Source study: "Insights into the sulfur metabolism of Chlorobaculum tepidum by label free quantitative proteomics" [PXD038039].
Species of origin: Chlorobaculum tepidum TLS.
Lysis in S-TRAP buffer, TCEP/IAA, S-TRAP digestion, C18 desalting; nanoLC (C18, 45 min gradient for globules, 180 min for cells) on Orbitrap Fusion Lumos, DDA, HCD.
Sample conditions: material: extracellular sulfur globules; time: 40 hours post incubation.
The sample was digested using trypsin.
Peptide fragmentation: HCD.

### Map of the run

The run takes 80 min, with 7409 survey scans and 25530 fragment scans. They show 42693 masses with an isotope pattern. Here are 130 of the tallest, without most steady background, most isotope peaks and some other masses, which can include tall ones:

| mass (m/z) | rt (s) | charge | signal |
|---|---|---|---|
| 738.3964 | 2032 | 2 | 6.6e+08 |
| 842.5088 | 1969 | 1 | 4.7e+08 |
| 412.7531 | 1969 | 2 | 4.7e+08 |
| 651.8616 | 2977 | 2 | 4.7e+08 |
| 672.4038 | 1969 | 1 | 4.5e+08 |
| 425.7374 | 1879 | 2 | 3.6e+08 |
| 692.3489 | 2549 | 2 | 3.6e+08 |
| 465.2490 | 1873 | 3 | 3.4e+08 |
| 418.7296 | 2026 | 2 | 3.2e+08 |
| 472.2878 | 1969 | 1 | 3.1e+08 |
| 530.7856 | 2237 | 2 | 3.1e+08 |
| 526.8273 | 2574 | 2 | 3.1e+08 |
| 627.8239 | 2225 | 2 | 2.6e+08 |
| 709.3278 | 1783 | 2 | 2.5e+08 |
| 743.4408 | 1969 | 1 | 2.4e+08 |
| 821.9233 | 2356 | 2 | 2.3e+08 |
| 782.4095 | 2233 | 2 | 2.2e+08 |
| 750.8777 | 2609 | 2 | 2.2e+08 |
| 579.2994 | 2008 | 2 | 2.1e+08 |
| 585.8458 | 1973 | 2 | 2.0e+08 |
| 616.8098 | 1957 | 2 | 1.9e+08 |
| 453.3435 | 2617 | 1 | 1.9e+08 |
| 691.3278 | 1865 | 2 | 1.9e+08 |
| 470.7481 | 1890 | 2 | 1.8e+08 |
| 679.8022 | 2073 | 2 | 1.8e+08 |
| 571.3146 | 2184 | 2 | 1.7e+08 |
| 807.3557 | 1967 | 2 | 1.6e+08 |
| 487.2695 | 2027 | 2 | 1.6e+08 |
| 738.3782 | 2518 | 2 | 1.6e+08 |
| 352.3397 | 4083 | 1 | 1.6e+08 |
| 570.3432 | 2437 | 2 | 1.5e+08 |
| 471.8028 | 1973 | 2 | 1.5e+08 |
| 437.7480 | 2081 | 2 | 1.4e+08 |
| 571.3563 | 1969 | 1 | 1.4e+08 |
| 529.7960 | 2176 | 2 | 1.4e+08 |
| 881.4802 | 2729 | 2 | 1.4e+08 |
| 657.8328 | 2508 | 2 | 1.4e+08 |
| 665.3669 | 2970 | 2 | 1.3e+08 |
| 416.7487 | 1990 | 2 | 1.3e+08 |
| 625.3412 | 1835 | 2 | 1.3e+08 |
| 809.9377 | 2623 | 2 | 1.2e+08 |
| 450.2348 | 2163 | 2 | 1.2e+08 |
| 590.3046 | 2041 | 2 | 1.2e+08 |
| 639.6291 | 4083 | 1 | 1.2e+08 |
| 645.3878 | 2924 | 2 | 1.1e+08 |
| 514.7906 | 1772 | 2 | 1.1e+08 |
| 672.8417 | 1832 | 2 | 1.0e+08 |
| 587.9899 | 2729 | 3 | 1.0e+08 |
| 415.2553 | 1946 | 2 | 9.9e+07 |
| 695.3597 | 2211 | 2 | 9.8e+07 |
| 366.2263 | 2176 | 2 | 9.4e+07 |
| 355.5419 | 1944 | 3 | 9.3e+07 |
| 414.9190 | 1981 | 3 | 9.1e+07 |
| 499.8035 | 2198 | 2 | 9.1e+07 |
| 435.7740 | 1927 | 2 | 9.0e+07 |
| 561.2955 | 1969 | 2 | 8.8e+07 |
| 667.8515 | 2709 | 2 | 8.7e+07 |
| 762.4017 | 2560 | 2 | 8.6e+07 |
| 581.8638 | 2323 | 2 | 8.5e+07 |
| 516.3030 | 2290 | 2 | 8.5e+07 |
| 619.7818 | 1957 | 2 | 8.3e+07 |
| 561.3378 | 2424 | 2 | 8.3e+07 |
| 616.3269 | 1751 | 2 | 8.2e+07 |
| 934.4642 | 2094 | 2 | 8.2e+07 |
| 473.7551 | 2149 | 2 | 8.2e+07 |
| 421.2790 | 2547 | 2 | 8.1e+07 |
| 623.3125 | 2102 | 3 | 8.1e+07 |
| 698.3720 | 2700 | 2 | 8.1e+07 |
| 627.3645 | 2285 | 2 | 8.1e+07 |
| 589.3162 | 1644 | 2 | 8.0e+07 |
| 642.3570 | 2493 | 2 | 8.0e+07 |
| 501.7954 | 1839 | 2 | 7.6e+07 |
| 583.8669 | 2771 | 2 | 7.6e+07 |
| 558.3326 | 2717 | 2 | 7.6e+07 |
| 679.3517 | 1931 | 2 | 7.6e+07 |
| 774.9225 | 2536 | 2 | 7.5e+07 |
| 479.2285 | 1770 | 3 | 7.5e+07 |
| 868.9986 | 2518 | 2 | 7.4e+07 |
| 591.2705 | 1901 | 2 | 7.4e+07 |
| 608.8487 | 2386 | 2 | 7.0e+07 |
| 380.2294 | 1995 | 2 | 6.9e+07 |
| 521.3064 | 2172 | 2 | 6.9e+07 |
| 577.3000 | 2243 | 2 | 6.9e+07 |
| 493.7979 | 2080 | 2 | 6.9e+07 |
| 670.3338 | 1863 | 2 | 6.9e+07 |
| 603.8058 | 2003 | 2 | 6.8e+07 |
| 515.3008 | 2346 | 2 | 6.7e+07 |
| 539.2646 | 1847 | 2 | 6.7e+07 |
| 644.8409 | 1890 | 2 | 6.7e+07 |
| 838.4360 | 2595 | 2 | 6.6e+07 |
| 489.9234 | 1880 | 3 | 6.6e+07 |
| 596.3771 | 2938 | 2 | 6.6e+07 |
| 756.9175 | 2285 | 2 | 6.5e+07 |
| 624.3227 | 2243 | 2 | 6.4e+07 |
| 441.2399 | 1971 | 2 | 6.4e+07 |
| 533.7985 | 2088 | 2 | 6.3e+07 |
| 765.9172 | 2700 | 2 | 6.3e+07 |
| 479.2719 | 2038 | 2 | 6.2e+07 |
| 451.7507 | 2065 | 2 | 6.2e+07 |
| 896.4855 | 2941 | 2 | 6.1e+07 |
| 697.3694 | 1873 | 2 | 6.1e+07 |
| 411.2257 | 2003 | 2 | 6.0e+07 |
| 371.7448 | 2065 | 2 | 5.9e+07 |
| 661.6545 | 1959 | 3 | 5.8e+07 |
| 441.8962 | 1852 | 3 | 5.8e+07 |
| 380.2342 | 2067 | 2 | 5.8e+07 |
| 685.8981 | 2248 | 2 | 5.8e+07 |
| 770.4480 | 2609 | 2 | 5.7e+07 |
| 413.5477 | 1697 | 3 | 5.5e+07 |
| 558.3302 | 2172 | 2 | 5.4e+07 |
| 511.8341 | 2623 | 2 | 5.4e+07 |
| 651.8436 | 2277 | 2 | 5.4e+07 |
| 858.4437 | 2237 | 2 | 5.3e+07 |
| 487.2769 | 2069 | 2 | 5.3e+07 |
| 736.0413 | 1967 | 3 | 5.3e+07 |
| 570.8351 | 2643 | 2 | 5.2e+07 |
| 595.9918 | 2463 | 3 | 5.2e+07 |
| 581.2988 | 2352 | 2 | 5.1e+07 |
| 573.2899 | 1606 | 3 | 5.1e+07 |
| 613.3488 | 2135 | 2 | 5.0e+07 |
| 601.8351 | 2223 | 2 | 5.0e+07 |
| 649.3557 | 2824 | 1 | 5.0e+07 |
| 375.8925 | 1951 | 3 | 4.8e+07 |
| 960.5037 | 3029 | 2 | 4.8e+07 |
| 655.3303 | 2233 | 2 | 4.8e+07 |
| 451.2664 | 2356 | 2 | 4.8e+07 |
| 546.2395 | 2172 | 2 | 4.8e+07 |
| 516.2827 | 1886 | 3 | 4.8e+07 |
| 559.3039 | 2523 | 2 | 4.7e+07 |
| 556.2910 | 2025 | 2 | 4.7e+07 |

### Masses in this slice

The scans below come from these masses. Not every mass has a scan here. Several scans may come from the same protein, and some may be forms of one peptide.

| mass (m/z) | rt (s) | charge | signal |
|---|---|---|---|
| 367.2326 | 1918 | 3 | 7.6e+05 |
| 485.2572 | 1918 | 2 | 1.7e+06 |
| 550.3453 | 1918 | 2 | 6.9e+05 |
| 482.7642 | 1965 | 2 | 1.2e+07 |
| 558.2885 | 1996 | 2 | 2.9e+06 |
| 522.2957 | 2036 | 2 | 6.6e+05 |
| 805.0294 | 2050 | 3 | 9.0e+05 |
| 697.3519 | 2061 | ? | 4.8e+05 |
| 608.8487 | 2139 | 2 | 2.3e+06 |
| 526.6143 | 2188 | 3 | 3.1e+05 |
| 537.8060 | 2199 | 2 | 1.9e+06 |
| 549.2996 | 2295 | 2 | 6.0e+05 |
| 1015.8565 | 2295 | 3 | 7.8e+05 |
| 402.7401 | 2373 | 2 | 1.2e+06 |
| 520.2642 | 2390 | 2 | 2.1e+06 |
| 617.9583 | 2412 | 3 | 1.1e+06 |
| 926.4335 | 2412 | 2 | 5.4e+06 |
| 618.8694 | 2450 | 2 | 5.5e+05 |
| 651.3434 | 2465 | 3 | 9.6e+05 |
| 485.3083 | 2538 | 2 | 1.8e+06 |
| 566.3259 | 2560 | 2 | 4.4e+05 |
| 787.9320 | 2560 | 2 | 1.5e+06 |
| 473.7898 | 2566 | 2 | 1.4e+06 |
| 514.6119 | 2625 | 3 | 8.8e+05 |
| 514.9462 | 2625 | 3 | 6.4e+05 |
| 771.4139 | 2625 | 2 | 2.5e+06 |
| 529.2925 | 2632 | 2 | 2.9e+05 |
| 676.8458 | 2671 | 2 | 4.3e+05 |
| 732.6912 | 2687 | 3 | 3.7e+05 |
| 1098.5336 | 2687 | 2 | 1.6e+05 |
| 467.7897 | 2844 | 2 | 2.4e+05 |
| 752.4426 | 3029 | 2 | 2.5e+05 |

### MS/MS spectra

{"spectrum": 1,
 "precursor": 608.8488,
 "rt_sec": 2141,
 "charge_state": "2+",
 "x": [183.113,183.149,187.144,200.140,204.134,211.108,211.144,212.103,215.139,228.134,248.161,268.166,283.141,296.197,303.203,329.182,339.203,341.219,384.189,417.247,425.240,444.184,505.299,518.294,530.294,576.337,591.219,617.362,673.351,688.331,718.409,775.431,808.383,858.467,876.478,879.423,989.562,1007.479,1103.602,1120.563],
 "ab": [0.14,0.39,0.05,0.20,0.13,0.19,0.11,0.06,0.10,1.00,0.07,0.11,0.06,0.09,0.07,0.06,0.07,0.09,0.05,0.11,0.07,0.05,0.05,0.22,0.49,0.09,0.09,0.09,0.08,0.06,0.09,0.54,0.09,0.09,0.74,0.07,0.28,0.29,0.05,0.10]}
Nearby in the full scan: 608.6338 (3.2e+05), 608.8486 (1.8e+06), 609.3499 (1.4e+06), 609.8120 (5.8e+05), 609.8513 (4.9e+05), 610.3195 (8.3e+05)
Annotation: 204.134: y2 +GK; 303.203: y3 +V; 417.247: y4 +N; 518.294: y5 +T; 617.362: y6 +V; 718.409: y7 +T; 775.431: y8 +G; 876.478: y9 +T; 989.562: y10 +I; 1103.602: y11 +N; 228.134: b2 +LN; 341.219: b3 +I; 858.467: y9-H2O; 211.108: b2-NH3; 425.240: b4-NH3; 200.140: a2; 187.144: int IT-CO; 215.139: int IT; 329.182: int NIT
ID: LNITGTVTNVGK
Assignment confidence: confident

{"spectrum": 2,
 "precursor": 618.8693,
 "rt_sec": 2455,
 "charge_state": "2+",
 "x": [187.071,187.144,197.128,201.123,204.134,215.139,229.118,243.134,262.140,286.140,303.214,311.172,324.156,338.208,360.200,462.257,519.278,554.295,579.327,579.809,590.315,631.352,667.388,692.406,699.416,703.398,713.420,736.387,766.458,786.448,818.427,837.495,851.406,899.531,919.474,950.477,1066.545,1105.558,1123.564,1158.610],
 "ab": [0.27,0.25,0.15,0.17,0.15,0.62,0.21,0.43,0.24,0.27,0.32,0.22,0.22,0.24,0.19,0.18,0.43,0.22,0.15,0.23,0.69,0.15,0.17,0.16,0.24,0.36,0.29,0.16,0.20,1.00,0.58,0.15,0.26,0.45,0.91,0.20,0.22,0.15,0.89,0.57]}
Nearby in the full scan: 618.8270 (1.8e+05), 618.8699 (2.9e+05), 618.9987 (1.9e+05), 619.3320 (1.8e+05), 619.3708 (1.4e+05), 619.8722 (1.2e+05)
Annotation: 699.416: y6; 786.448: y7 +S; 899.531: y8 +L; 338.208: b3 +(pyro)-QII; 197.128: a2
ID: (pyro)-QIILSADRPIK
Assignment confidence: fairly confident

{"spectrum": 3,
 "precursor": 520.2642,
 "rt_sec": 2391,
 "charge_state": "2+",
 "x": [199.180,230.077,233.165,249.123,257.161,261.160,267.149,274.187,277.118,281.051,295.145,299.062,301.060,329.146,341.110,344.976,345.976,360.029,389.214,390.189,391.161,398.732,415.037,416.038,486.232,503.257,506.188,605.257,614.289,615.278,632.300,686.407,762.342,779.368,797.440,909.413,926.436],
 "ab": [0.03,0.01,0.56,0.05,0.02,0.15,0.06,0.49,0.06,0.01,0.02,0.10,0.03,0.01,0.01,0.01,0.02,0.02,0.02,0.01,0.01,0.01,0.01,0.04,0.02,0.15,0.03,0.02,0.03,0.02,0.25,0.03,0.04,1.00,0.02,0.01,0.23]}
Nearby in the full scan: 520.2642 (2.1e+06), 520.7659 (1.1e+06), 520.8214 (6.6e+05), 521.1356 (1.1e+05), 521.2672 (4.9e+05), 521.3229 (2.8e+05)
Annotation: 274.187: y2 +VR; 389.214: y3 +D; 503.257: y4 +N; 632.300: y5 +E; 779.368: y6 +F; 390.189: y6++; 926.436: y7 +F; 261.160: b2 +LF; 257.161: y2-NH3; 486.232: y4-NH3; 614.289: y5-H2O; 615.278: y5-NH3; 762.342: y6-NH3; 909.413: y7-NH3; 233.165: a2; 230.077: int ND; 249.123: int FE-CO; 267.149: int FF-CO; 277.118: int FE; 295.145: int FF; 329.146: int NDV; 391.161: int FEN; 506.188: int FEND
ID: LFFENDVR
Assignment confidence: confident

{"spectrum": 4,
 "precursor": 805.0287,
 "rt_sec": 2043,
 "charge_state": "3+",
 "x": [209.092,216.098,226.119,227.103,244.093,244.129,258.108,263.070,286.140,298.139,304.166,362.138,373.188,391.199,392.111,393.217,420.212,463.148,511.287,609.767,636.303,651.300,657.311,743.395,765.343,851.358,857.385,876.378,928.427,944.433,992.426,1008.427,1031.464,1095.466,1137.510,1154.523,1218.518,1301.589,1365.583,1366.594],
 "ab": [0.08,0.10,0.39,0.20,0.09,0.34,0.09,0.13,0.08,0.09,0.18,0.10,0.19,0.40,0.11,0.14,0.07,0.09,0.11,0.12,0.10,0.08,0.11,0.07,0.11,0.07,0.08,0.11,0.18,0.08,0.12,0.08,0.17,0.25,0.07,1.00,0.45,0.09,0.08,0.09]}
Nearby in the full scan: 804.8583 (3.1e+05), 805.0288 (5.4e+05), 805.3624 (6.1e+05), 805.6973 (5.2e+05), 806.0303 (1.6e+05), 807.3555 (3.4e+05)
Annotation: 393.217: y3 +M(ox)VK; 636.303: y5 +DQ; 765.343: y6 +E; 1008.427: y8 +DQ; 1095.466: y9 +S; 992.426: y17++; 743.395: b7; 876.378: y7-NH3; 944.433: y8-CH4SO; 1031.464: y9-CH4SO; 511.287: b5-H2O; 1301.589: b12-NH3
ID: LTNTVDVM(ox)DEAISDQEDQM(ox)VK
Assignment confidence: fairly confident

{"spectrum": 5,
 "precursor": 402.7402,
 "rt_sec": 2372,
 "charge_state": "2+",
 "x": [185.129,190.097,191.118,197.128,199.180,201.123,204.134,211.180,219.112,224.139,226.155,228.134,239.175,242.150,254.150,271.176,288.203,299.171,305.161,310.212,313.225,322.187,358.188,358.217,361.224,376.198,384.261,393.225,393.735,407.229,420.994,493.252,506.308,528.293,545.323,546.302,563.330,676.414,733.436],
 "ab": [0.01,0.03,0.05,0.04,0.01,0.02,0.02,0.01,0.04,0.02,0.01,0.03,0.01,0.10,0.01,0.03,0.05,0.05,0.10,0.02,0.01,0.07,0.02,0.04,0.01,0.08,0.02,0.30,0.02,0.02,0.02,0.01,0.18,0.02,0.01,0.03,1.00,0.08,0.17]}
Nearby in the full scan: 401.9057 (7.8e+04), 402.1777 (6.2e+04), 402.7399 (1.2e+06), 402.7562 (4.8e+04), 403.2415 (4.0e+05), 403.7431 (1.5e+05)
Annotation: 322.187: y2 +FR; 393.225: y3 +A; 506.308: y4 +I; 563.330: y5 +G; 676.414: y6 +L; 733.436: y7 +G; 242.150: b3 +AGL; 299.171: b4 +G; 305.161: y2-NH3; 376.198: y3-NH3; 546.302: y5-NH3; 224.139: b3-H2O; 271.176: a4; 393.735: precursor-H2O++; 185.129: int IA; 191.118: int AF-CO; 219.112: int AF; 228.134: int GLG
ID: AGLGIAFR
Assignment confidence: confident

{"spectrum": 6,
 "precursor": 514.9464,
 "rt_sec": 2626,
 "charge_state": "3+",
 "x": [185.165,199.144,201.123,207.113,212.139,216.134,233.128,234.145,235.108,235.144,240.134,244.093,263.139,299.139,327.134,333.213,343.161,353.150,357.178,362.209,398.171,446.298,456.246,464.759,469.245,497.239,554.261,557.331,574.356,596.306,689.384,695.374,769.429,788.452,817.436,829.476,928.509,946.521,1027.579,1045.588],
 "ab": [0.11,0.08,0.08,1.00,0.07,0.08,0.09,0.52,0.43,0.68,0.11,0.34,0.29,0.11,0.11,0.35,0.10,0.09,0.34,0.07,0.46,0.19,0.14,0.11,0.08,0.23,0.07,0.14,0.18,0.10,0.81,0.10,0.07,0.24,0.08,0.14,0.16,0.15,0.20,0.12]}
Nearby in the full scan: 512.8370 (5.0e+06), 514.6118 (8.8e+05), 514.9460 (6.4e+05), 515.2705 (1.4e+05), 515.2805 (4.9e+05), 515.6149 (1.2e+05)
Annotation: 234.145: y2 +SK; 333.213: y3 +V; 446.298: y4 +L; 574.356: y5 +Q; 689.384: y6 +D; 788.452: y7 +V; 946.521: y9 +GT; 1045.588: y10 +V; 235.108: b2 +AY; 398.171: b3 +Y; 497.239: b4 +V; 596.306: b5 +V; 216.134: y2-H2O; 557.331: y5-NH3; 928.509: y9-H2O; 464.759: y9-H2O++; 1027.579: y10-H2O; 207.113: a2; 469.245: a4; 199.144: int VV; 201.123: int TV; 235.144: int YV-CO; 244.093: int DQ; 263.139: int YV; 299.139: int YY-CO; 327.134: int YY; 343.161: int VDQ; 357.178: int DQL; 362.209: int YVV; 456.246: int VDQL
ID: AYYVVGTVDQLVSK picked at isotope +1
Assignment confidence: confident

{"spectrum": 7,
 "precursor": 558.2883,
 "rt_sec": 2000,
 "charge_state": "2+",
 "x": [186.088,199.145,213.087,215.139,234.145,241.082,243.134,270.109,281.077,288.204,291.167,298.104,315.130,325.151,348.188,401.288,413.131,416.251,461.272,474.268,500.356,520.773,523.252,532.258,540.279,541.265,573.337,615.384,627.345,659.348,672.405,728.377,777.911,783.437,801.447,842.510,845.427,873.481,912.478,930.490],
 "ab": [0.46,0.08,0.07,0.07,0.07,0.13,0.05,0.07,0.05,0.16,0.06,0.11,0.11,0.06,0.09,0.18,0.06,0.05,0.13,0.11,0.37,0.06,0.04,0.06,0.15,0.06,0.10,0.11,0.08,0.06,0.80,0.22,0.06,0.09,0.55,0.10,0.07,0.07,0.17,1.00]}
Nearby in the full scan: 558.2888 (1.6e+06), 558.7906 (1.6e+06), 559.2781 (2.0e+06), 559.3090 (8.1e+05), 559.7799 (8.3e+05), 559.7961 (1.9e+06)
Annotation: 288.204: y2 +LR; 401.288: y3 +L; 500.356: y4 +V; 615.384: y5 +D; 672.405: y6 +G; 801.447: y7 +E; 930.490: y8 +E; 186.088: b2 +GQ; 315.130: b3 +E; 783.437: y7-H2O; 912.478: y8-H2O; 520.773: y9-H2O++; 298.104: b3-NH3
ID: GQEEGDVLLR
Assignment confidence: confident

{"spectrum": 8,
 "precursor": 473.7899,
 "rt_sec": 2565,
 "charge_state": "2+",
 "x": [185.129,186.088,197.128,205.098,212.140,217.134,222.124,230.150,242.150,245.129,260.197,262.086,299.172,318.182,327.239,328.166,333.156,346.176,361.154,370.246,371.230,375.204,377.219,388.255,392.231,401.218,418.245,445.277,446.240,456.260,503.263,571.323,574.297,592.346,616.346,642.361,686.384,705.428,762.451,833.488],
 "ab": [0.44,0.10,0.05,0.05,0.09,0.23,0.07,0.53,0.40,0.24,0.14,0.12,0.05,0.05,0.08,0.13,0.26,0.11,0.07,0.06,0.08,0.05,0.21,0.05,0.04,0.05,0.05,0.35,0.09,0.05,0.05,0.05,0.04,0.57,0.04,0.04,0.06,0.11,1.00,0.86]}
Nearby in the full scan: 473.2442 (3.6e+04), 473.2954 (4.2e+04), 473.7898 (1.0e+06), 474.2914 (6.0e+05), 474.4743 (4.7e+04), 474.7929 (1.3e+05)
Annotation: 260.197: y2 +LK; 388.255: y3 +Q; 445.277: y4 +G; 592.346: y5 +F; 705.428: y6 +L; 762.451: y7 +G; 833.488: y8 +A; 185.129: b2 +IA; 242.150: b3 +G; 370.246: y3-H2O; 371.230: y3-NH3; 186.088: int GQ; 205.098: int FG; 299.172: int GQL; 318.182: int GLF; 333.156: int FGQ; 375.204: int GLFG; 446.240: int LFGQ
ID: IAGLFGQLK
Assignment confidence: confident

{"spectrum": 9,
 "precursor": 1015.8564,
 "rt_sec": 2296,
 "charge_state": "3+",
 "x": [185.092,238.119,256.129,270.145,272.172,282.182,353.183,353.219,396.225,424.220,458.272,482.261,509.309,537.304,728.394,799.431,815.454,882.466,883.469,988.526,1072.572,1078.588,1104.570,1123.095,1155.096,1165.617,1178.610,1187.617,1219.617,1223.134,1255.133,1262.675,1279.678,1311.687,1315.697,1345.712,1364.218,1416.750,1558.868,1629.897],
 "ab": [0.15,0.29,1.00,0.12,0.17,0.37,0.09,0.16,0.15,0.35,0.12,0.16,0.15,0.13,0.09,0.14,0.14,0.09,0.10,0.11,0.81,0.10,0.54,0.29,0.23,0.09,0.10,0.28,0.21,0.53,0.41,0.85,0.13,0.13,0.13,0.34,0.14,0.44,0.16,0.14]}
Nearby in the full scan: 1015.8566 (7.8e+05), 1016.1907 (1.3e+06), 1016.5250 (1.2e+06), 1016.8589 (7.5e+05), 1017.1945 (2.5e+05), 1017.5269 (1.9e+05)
Annotation: none made
ID: unidentified

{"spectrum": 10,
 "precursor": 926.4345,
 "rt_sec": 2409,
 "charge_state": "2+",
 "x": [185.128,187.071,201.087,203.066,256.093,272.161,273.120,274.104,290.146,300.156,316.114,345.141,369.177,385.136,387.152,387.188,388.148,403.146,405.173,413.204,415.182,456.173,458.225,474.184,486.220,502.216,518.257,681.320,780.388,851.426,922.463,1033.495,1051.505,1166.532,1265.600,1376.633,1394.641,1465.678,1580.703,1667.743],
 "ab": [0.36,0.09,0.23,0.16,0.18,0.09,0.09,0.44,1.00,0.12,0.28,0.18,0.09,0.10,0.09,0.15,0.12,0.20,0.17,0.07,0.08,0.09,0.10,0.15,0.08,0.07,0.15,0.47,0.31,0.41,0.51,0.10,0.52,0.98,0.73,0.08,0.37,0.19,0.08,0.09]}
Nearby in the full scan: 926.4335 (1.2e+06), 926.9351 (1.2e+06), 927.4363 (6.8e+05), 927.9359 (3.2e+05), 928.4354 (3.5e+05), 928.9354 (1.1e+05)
Annotation: 290.146: y2 +DR; 405.173: y3 +D; 518.257: y4 +L; 681.320: y5 +Y; 780.388: y6 +V; 851.426: y7 +A; 922.463: y8 +A; 1051.505: y9 +E; 1166.532: y10 +D; 1265.600: y11 +V; 1394.641: y12 +E; 1465.678: y13 +A; 1580.703: y14 +D; 1667.743: y15 +S; 185.128: b2 +LA; 272.161: b3 +S; 387.188: b4 +D; 458.225: b5 +A; 273.120: y2-NH3; 388.148: y3-NH3; 1033.495: y9-H2O; 1376.633: y12-H2O; 369.177: b4-H2O; 187.071: int DA; 201.087: int AE; 203.066: int SD; 256.093: int ASD-H2O; 274.104: int ASD; 300.156: int AEV; 316.114: int DAE; 345.141: int ASDA; 387.152: int DEAA; 403.146: int SDAE; 415.182: int DAEV
ID: LASDAEVDEAAVYLDDR
Assignment confidence: confident

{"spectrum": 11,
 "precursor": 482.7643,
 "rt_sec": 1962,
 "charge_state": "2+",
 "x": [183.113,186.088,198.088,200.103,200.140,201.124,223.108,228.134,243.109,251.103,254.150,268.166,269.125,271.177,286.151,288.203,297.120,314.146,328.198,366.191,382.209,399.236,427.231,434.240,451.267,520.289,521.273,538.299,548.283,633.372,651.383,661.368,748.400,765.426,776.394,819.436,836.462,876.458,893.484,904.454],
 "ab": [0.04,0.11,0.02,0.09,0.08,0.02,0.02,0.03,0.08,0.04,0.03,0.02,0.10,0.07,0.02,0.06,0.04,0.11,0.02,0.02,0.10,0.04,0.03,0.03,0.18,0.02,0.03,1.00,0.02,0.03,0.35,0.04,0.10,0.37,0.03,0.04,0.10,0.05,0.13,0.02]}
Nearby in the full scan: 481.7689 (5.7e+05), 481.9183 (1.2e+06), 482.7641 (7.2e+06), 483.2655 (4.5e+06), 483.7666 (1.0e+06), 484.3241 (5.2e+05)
Annotation: 288.203: y2 +LR; 451.267: y3 +Y; 538.299: y4 +S; 651.383: y5 +I; 765.426: y6 +N; 836.462: y7 +A; 893.484: y8 +G; 200.103: b3 +AGA; 314.146: b4 +N; 427.231: b5 +I; 271.177: y2-NH3; 434.240: y3-NH3; 520.289: y4-H2O; 521.273: y4-NH3; 633.372: y5-H2O; 748.400: y6-NH3; 819.436: y7-NH3; 876.458: y8-NH3; 297.120: b4-NH3; 286.151: a4; 399.236: a5; 183.113: int IS-H2O; 186.088: int AN; 200.140: int NI-CO; 201.124: int IS; 223.108: int SY-CO; 228.134: int NI; 243.109: int GAN; 251.103: int SY
ID: AGANISYLR
Assignment confidence: confident

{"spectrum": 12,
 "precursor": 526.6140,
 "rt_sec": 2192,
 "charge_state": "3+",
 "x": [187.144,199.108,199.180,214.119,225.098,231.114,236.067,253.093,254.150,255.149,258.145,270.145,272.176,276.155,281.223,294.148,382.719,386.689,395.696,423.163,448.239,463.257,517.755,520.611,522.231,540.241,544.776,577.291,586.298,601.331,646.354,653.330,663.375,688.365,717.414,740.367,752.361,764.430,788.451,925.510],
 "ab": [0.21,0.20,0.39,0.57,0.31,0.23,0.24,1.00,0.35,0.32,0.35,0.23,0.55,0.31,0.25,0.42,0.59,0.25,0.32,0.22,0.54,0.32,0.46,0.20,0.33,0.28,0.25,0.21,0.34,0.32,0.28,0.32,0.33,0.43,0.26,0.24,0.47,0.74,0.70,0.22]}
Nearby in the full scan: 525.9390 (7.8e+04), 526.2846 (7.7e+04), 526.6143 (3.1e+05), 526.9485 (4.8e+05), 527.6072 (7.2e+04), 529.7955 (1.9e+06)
Annotation: 276.155: y2 +EK; 717.414: y6; 788.451: y7 +A; 925.510: y8 +H; 463.257: y8++; 663.375: y12++; 253.093: b2 +DH; 540.241: b5 +STV; 653.330: b6 +I; 395.696: b7++ +H; 544.776: b10++ +ALN; 258.145: y2-H2O; 423.163: b4-H2O; 522.231: b5-H2O; 386.689: b7-H2O++; 586.298: b11-H2O++; 225.098: a2; 520.611: precursor-H2O+++
ID: DHSTVIHALNTIEK
Assignment confidence: confident

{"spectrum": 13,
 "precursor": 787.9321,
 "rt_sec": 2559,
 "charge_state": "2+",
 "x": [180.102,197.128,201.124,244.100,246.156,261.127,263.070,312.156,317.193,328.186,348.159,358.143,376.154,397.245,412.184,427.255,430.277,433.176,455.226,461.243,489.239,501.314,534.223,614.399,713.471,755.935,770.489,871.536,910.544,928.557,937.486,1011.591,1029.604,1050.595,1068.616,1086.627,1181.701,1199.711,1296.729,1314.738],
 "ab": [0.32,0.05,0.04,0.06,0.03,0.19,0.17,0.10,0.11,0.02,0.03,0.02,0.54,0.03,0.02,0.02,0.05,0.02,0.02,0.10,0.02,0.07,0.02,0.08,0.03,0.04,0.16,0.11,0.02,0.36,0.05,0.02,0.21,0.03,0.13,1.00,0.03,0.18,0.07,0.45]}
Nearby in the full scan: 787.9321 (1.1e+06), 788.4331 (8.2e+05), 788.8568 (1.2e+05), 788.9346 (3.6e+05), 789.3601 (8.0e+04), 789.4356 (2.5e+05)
Annotation: 246.156: y2 +AR; 317.193: y3 +A; 430.277: y4 +I; 501.314: y5 +A; 614.399: y6 +L; 713.471: y7 +V; 770.489: y8 +G; 871.536: y9 +T; 928.557: y10 +G; 1029.604: y11 +T; 1086.627: y12 +G; 1199.711: y13 +I; 1314.738: y14 +D; 261.127: b2 +IM(ox); 376.154: b3 +D; 489.239: b4 +I; 910.544: y10-H2O; 1011.591: y11-H2O; 1068.616: y12-H2O; 1181.701: y13-H2O; 1296.729: y14-H2O; 197.128: b2-CH4SO; 312.156: b3-CH4SO; 358.143: b3-H2O; 348.159: a3; 461.243: a4; 755.935: precursor-CH4SO++; 263.070: int M(ox)D; 433.176: int M(ox)DIG
ID: IM(ox)DIGTGTGVLAIAAR
Assignment confidence: confident

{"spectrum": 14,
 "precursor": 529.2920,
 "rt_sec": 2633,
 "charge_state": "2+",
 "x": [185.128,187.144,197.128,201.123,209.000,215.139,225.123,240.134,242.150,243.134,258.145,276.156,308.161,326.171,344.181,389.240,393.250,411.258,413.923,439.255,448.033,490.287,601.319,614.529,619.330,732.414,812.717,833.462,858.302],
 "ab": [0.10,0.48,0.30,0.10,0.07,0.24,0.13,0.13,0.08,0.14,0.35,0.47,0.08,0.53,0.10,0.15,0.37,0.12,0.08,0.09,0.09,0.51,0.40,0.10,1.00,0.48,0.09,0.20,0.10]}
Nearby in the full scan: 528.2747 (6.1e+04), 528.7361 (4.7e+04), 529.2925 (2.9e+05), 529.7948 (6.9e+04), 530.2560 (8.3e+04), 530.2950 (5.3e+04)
Annotation: 276.156: y2 +EK; 389.240: y3 +I; 490.287: y4 +T; 619.330: y5 +E; 732.414: y6 +L; 833.462: y7 +T; 225.123: b2 +(pyro)-QL; 326.171: b3 +T; 439.255: b4 +L; 258.145: y2-H2O; 601.319: y5-H2O; 308.161: b3-H2O; 197.128: a2; 411.258: a4; 187.144: int LT-CO; 215.139: int LT; 243.134: int LE; 344.181: int TLE
ID: (pyro)-QLTLETIEK
Assignment confidence: confident

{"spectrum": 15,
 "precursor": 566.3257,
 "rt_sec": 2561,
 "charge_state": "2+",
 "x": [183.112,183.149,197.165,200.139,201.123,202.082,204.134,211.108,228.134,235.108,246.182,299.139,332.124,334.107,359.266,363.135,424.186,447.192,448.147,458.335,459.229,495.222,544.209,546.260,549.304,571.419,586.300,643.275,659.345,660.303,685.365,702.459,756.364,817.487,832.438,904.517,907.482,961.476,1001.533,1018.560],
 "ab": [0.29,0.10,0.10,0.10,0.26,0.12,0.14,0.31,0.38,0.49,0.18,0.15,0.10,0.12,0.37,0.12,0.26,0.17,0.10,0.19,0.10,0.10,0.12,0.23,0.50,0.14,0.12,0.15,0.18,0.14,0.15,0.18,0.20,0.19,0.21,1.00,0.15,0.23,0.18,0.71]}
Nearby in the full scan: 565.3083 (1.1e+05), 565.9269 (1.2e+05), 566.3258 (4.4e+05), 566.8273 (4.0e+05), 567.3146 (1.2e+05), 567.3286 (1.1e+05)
Annotation: 246.182: y2 +VK; 359.266: y3 +L; 458.335: y4 +V; 571.419: y5 +L; 702.459: y6 +M; 817.487: y7 +D; 904.517: y8 +S; 1018.560: y9 +N; 228.134: b2 +IN; 1001.533: y9-NH3; 211.108: b2-NH3; 544.209: b5-NH3; 756.364: b7-NH3; 200.139: a2; 202.082: int NS; 334.107: int SDM; 447.192: int SDML; 448.147: int NSDM; 459.229: int DMLV
ID: INSDMLVLVK
Assignment confidence: confident

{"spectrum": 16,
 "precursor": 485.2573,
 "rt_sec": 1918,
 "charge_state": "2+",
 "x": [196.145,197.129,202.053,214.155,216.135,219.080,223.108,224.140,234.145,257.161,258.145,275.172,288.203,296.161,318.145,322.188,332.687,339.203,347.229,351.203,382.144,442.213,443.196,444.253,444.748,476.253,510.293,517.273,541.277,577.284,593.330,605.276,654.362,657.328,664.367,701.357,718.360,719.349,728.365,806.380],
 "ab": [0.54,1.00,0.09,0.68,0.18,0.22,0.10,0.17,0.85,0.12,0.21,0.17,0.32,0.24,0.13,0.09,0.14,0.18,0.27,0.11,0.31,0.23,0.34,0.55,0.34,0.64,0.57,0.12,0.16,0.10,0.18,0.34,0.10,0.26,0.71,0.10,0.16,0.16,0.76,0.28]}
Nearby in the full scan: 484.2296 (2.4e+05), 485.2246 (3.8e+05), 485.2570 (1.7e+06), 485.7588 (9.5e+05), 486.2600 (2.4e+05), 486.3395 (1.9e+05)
Annotation: 234.145: y2 +SK; 347.229: y3 +L; 510.293: y4 +Y; 657.328: y5 +M(ox); 728.365: y6 +A; 216.135: y2-H2O; 593.330: y5-CH4SO; 664.367: y6-CH4SO; 224.140: b2-H2O; 296.161: b3-NH3; 442.213: b4-H2O; 443.196: b4-NH3; 605.276: b5-H2O; 718.360: b6-H2O; 719.349: b6-NH3; 806.380: b7-NH3; 214.155: a2; 476.253: precursor-H2O++; 219.080: int AM(ox); 382.144: int AM(ox)Y
ID: QIAM(ox)YLSK
Assignment confidence: confident

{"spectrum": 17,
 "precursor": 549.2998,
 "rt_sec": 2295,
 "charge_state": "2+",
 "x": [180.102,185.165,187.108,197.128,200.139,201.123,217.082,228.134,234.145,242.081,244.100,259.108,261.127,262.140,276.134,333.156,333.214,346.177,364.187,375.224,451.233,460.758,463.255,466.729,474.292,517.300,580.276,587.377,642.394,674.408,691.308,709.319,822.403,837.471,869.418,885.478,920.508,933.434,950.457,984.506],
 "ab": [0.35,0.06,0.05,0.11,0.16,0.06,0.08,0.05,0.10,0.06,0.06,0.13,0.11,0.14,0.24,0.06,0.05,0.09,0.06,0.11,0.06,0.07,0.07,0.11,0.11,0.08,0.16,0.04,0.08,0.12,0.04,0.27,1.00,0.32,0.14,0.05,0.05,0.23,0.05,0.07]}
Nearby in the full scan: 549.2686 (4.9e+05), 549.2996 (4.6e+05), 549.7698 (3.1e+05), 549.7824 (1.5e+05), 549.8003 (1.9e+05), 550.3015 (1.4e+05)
Annotation: 262.140: y2 +DK; 375.224: y3 +I; 474.292: y4 +V; 587.377: y5 +I; 674.408: y6 +S; 837.471: y7 +Y; 984.506: y8 +M(ox); 261.127: b2 +LM(ox); 920.508: y8-CH4SO; 197.128: b2-CH4SO; 517.300: precursor-CH4SO++
ID: LM(ox)YSIVIDK
Assignment confidence: confident

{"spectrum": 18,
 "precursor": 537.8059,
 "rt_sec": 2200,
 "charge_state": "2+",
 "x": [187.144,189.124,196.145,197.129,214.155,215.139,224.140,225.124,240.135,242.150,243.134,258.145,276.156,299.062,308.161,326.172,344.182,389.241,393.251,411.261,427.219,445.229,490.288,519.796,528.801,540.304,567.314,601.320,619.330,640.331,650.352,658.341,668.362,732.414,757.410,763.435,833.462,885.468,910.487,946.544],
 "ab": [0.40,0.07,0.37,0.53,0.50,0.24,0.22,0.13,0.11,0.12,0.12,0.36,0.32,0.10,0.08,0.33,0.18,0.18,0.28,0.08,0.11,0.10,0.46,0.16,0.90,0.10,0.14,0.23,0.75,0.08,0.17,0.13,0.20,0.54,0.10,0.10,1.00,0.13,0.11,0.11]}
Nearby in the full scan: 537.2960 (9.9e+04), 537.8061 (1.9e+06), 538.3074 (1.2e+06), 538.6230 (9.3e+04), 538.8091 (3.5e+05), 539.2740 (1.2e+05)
Relative to scan 14, this peptide measures about 17.03 Da heavier. Shared peaks include scan 14's y2, y3, y4, y5, y6 and y7. Moved by the same mass: that scan's b2 to 242.150.
Annotation: 276.156: y2 +EK; 389.241: y3 +I; 490.288: y4 +T; 619.330: y5 +E; 732.414: y6 +L; 833.462: y7 +T; 946.544: y8 +L; 242.150: b2 +QL; 258.145: y2-H2O; 601.320: y5-H2O; 224.140: b2-H2O; 225.124: b2-NH3; 326.172: b3-NH3; 567.314: b5-H2O; 668.362: b6-H2O; 910.487: b8-H2O; 214.155: a2; 528.801: precursor-H2O++; 187.144: int LT-CO; 197.129: int LT-H2O; 215.139: int LT; 243.134: int LE; 344.182: int TLE; 445.229: int TLET
ID: QLTLETIEK
Assignment confidence: confident

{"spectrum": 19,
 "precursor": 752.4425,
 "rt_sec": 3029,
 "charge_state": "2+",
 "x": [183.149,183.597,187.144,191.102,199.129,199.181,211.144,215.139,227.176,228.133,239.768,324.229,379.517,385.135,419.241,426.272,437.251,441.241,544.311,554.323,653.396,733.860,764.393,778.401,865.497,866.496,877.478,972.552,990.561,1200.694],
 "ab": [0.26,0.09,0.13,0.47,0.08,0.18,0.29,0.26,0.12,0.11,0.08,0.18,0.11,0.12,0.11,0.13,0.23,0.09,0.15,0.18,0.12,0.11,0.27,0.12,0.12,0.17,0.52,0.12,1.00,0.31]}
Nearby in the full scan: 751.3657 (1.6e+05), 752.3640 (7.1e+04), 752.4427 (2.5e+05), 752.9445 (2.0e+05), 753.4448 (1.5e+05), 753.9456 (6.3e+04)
Annotation: 191.102: y2 +TA; 437.251: b4; 764.393: b7 +PTE; 877.478: b8 +I; 990.561: b9 +I; 544.311: b10++ +P; 1200.694: b11 +L; 419.241: b4-H2O; 972.552: b9-H2O; 183.149: int IP-CO; 187.144: int LT-CO; 199.181: int II-CO; 211.144: int IP; 215.139: int LT; 227.176: int II; 324.229: int IIP
ID: LVSHPTEIIPLLTA
Assignment confidence: confident

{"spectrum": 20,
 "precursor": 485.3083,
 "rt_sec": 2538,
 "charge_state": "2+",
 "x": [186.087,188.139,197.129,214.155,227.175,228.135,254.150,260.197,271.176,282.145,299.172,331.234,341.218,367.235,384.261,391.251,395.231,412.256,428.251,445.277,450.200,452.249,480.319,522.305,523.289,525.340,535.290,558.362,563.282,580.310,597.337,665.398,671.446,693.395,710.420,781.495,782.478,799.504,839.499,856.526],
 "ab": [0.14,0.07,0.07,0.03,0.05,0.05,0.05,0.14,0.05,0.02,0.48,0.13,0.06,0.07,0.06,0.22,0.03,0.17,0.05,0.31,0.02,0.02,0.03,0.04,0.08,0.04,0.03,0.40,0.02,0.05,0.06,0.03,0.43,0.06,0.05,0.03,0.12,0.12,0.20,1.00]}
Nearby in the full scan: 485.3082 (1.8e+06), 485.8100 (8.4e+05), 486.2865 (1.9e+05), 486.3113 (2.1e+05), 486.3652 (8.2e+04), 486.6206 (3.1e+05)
Annotation: 260.197: y2 +LK; 331.234: y3 +A; 445.277: y4 +N; 558.362: y5 +L; 671.446: y6 +L; 799.504: y7 +Q; 856.526: y8 +G; 299.172: b3 +IGQ; 412.256: b4 +L; 525.340: b5 +L; 710.420: b7 +NA; 428.251: y4-NH3; 782.478: y7-NH3; 839.499: y8-NH3; 282.145: b3-NH3; 395.231: b4-NH3; 693.395: b7-NH3; 271.176: a3; 384.261: a4; 186.087: int GQ; 227.175: int LL; 228.135: int LN; 341.218: int LLN
ID: IGQLLNALK
Assignment confidence: confident

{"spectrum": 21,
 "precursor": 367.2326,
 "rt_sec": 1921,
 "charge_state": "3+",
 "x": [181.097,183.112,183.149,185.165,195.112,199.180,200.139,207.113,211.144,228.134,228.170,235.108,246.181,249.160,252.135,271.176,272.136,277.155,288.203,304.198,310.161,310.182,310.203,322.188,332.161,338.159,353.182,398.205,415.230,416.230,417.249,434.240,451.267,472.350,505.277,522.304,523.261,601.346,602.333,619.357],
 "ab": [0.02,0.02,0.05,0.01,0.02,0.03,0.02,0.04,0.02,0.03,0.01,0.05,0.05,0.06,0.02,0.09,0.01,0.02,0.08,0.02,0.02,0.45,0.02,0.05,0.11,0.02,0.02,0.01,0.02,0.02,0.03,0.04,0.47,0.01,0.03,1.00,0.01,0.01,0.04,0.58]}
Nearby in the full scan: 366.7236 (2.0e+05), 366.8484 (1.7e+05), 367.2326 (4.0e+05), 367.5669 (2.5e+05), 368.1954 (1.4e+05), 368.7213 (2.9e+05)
Annotation: 246.181: y2 +VK; 472.350: y4 +LI; 415.230: b4; 228.170: y2-H2O; 398.205: b4-NH3
ID: KTGQVNLIVK
Assignment confidence: fairly confident

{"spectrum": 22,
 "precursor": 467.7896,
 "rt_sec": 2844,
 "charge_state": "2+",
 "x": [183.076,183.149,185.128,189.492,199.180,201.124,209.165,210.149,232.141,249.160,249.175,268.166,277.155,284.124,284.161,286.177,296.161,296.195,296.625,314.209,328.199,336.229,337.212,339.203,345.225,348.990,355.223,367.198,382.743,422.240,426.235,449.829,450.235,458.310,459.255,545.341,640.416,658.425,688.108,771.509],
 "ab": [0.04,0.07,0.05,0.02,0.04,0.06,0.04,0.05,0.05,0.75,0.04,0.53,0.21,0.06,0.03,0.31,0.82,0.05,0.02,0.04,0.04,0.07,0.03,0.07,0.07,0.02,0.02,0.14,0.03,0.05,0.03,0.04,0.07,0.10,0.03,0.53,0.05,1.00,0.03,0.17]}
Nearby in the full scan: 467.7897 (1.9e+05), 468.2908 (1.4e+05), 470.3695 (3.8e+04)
Annotation: 232.141: y2 +GR; 345.225: y3 +L; 458.310: y4 +L; 545.341: y5 +S; 658.425: y6 +L; 771.509: y7 +L; 277.155: b2 +YL; 328.199: y3-NH3; 640.416: y6-H2O; 249.160: a2; 201.124: int LS; 296.195: int LLS-H2O; 314.209: int LLS
ID: YLLSLLGR
Assignment confidence: confident

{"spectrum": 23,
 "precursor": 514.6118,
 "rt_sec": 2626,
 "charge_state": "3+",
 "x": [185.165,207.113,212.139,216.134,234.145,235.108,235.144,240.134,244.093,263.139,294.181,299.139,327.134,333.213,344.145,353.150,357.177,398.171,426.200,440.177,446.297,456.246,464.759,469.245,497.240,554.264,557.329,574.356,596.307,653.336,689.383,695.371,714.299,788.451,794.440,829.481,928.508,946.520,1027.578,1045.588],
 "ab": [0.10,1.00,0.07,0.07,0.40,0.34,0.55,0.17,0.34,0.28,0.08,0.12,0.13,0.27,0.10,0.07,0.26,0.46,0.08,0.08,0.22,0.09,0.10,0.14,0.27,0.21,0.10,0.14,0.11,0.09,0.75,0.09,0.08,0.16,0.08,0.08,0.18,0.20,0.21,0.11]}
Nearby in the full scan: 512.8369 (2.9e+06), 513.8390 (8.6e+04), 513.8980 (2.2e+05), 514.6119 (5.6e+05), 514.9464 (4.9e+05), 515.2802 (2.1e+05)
Annotation: 234.145: y2 +SK; 333.213: y3 +V; 446.297: y4 +L; 574.356: y5 +Q; 689.383: y6 +D; 788.451: y7 +V; 946.520: y9 +GT; 1045.588: y10 +V; 235.108: b2 +AY; 398.171: b3 +Y; 497.240: b4 +V; 596.307: b5 +V; 216.134: y2-H2O; 557.329: y5-NH3; 928.508: y9-H2O; 464.759: y9-H2O++; 1027.578: y10-H2O; 207.113: a2; 469.245: a4; 235.144: int YV-CO; 244.093: int DQ; 263.139: int YV; 299.139: int YY-CO; 327.134: int YY; 357.177: int DQL; 426.200: int YYV; 456.246: int VDQL
ID: AYYVVGTVDQLVSK
Assignment confidence: confident

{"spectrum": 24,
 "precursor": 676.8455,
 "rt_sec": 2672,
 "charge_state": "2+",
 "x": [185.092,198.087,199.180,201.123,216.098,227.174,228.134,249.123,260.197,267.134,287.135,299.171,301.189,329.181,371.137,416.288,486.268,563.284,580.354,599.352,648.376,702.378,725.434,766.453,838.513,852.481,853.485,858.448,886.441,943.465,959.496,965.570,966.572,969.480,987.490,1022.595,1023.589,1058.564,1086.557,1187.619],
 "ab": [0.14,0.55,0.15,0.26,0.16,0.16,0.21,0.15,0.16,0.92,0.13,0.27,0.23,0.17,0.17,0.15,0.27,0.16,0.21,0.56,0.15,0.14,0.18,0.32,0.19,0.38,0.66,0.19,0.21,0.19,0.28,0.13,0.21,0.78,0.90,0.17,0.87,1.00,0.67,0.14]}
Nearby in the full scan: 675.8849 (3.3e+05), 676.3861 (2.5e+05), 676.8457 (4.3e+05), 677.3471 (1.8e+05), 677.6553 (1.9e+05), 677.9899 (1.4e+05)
Annotation: none made
ID: unassigned
A peptide near this m/z would explain some peaks: GTGLGLSSVYGIVK, charge 2, m/z 675.88; its peaks: 216.098: b3; 329.181: b4; 416.288: y4; 852.481: y8; 965.570: y9

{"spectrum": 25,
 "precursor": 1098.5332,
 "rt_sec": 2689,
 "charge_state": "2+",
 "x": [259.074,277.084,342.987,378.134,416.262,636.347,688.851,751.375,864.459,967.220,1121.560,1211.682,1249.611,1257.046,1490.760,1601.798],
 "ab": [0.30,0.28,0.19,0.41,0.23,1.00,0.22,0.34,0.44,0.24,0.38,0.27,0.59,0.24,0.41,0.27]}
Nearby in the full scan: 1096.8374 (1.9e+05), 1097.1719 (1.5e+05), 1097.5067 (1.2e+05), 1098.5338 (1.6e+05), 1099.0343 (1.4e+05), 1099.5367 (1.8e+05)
Annotation: 416.262: y3 +QIR; 636.347: y5 +GY; 751.375: y6 +D; 864.459: y7 +I; 1121.560: y9 +QE; 1249.611: y10 +Q; 1490.760: y12 +QL; 277.084: b2 +M(ox)E; 378.134: b3 +T; 1601.798: y13-NH3; 259.074: b2-H2O
ID: M(ox)ETSIQQLQQEIDGYQIR
Assignment confidence: confident

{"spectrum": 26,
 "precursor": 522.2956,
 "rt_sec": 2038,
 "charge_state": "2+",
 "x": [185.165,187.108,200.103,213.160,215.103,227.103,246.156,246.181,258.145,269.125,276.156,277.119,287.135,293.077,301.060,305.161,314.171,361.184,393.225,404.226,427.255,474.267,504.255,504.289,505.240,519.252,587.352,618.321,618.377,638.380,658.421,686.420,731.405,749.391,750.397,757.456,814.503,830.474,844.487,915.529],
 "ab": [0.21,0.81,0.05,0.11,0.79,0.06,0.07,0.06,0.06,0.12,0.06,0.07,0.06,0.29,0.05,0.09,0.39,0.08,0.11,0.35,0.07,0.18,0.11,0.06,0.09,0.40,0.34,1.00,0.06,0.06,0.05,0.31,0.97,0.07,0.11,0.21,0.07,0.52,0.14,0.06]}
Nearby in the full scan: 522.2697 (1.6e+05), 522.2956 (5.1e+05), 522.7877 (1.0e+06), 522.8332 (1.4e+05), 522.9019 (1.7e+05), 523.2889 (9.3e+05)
Annotation: 361.184: y3 +ADR; 474.267: y4 +L; 587.352: y5 +I; 686.420: y6 +V; 757.456: y7 +A; 844.487: y8 +S; 915.529: y9 +A; 200.103: b3 +AGA; 287.135: b4 +S; 269.125: b4-H2O
ID: AGASAVILADR
Assignment confidence: confident
Apparently also in the isolation window: DVVIVDTAGR, charge 2, m/z 522.79; its peaks: 215.103: b2; 314.171: b3; 404.226: y4; 427.255: b4; 519.252: y5; 618.321: y6; 731.405: y7; 830.474: y8

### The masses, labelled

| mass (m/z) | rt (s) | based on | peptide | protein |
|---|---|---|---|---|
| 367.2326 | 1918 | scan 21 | KTGQVNLIVK | pscC |
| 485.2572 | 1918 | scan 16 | QIAM(ox)YLSK | dnaA |
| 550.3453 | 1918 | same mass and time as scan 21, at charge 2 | KTGQVNLIVK | pscC |
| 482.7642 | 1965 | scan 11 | AGANISYLR | Glutathione S-transferase, fosfomycin resistance protein, putative (Q8KFS3) |
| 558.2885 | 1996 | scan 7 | GQEEGDVLLR | pheS |
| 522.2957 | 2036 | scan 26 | AGASAVILADR | purT |
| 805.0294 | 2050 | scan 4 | LTNTVDVM(ox)DEAISDQEDQM(ox)VK | Lipoprotein (Q8KD76) |
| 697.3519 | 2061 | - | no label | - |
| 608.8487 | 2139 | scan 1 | LNITGTVTNVGK | CARDB domain-containing protein (Q8KEK2) |
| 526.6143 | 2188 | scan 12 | DHSTVIHALNTIEK | dnaA |
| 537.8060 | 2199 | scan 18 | QLTLETIEK | dnaA |
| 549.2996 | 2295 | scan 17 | LM(ox)YSIVIDK | dnaA |
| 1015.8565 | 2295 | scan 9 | no label | - |
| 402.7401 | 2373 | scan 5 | AGLGIAFR | serB |
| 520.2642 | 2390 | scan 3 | LFFENDVR | pheS |
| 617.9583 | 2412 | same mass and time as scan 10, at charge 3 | LASDAEVDEAAVYLDDR | Glutathione S-transferase, fosfomycin resistance protein, putative (Q8KFS3) |
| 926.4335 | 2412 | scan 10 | LASDAEVDEAAVYLDDR | Glutathione S-transferase, fosfomycin resistance protein, putative (Q8KFS3) |
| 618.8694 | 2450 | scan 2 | (pyro)-QIILSADRPIK | dnaA |
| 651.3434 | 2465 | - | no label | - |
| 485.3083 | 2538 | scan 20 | IGQLLNALK | pheS |
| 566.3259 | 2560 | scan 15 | INSDMLVLVK | Glutathione S-transferase, fosfomycin resistance protein, putative (Q8KFS3) |
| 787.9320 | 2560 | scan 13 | IM(ox)DIGTGTGVLAIAAR | prmA |
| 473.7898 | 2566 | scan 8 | IAGLFGQLK | pheS |
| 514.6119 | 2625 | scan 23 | AYYVVGTVDQLVSK | Lipoprotein (Q8KD76) |
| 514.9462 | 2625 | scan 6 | AYYVVGTVDQLVSK picked at isotope +1 | Lipoprotein (Q8KD76) |
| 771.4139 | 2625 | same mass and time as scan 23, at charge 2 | AYYVVGTVDQLVSK | Lipoprotein (Q8KD76) |
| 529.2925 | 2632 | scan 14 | (pyro)-QLTLETIEK | dnaA |
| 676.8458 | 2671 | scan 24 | no label | - |
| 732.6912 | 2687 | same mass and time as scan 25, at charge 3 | M(ox)ETSIQQLQQEIDGYQIR | pheS |
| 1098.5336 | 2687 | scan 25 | M(ox)ETSIQQLQQEIDGYQIR | pheS |
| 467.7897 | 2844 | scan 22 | YLLSLLGR | serB |
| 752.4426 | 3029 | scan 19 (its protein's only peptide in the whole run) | LVSHPTEIIPLLTA | gph (rests on one peptide) |

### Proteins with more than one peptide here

- Scans 2, 12, 14, 16, 17 and 18: 5 peptides of Chromosomal replication initiator protein DnaA (dnaA, Q8KGG6). These scans cover residues 96-104, 286-296, 396-404, 431-438 and 456-469 of its 493 residues.
- Scans 3, 7, 8, 20 and 25: 5 peptides of Phenylalanine--tRNA ligase alpha subunit (pheS, Q8KAM6). These scans cover residues 1-18, 37-45, 55-63, 159-168 and 327-334 of its 341 residues.
- Scans 4, 6 and 23: 2 peptides of Lipoprotein (CT1178, Q8KD76). These scans cover residues 157-191 of its 281 residues.
- Scans 5 and 22: 2 peptides of Phosphoserine phosphatase (serB, Q8KFZ7). These scans cover residues 98-105 and 365-372 of its 407 residues.
- Scans 10, 11 and 15: 3 peptides of Glutathione S-transferase, fosfomycin resistance protein, putative (CT0249, Q8KFS3). These scans cover residues 35-53 and 74-90 of its 164 residues.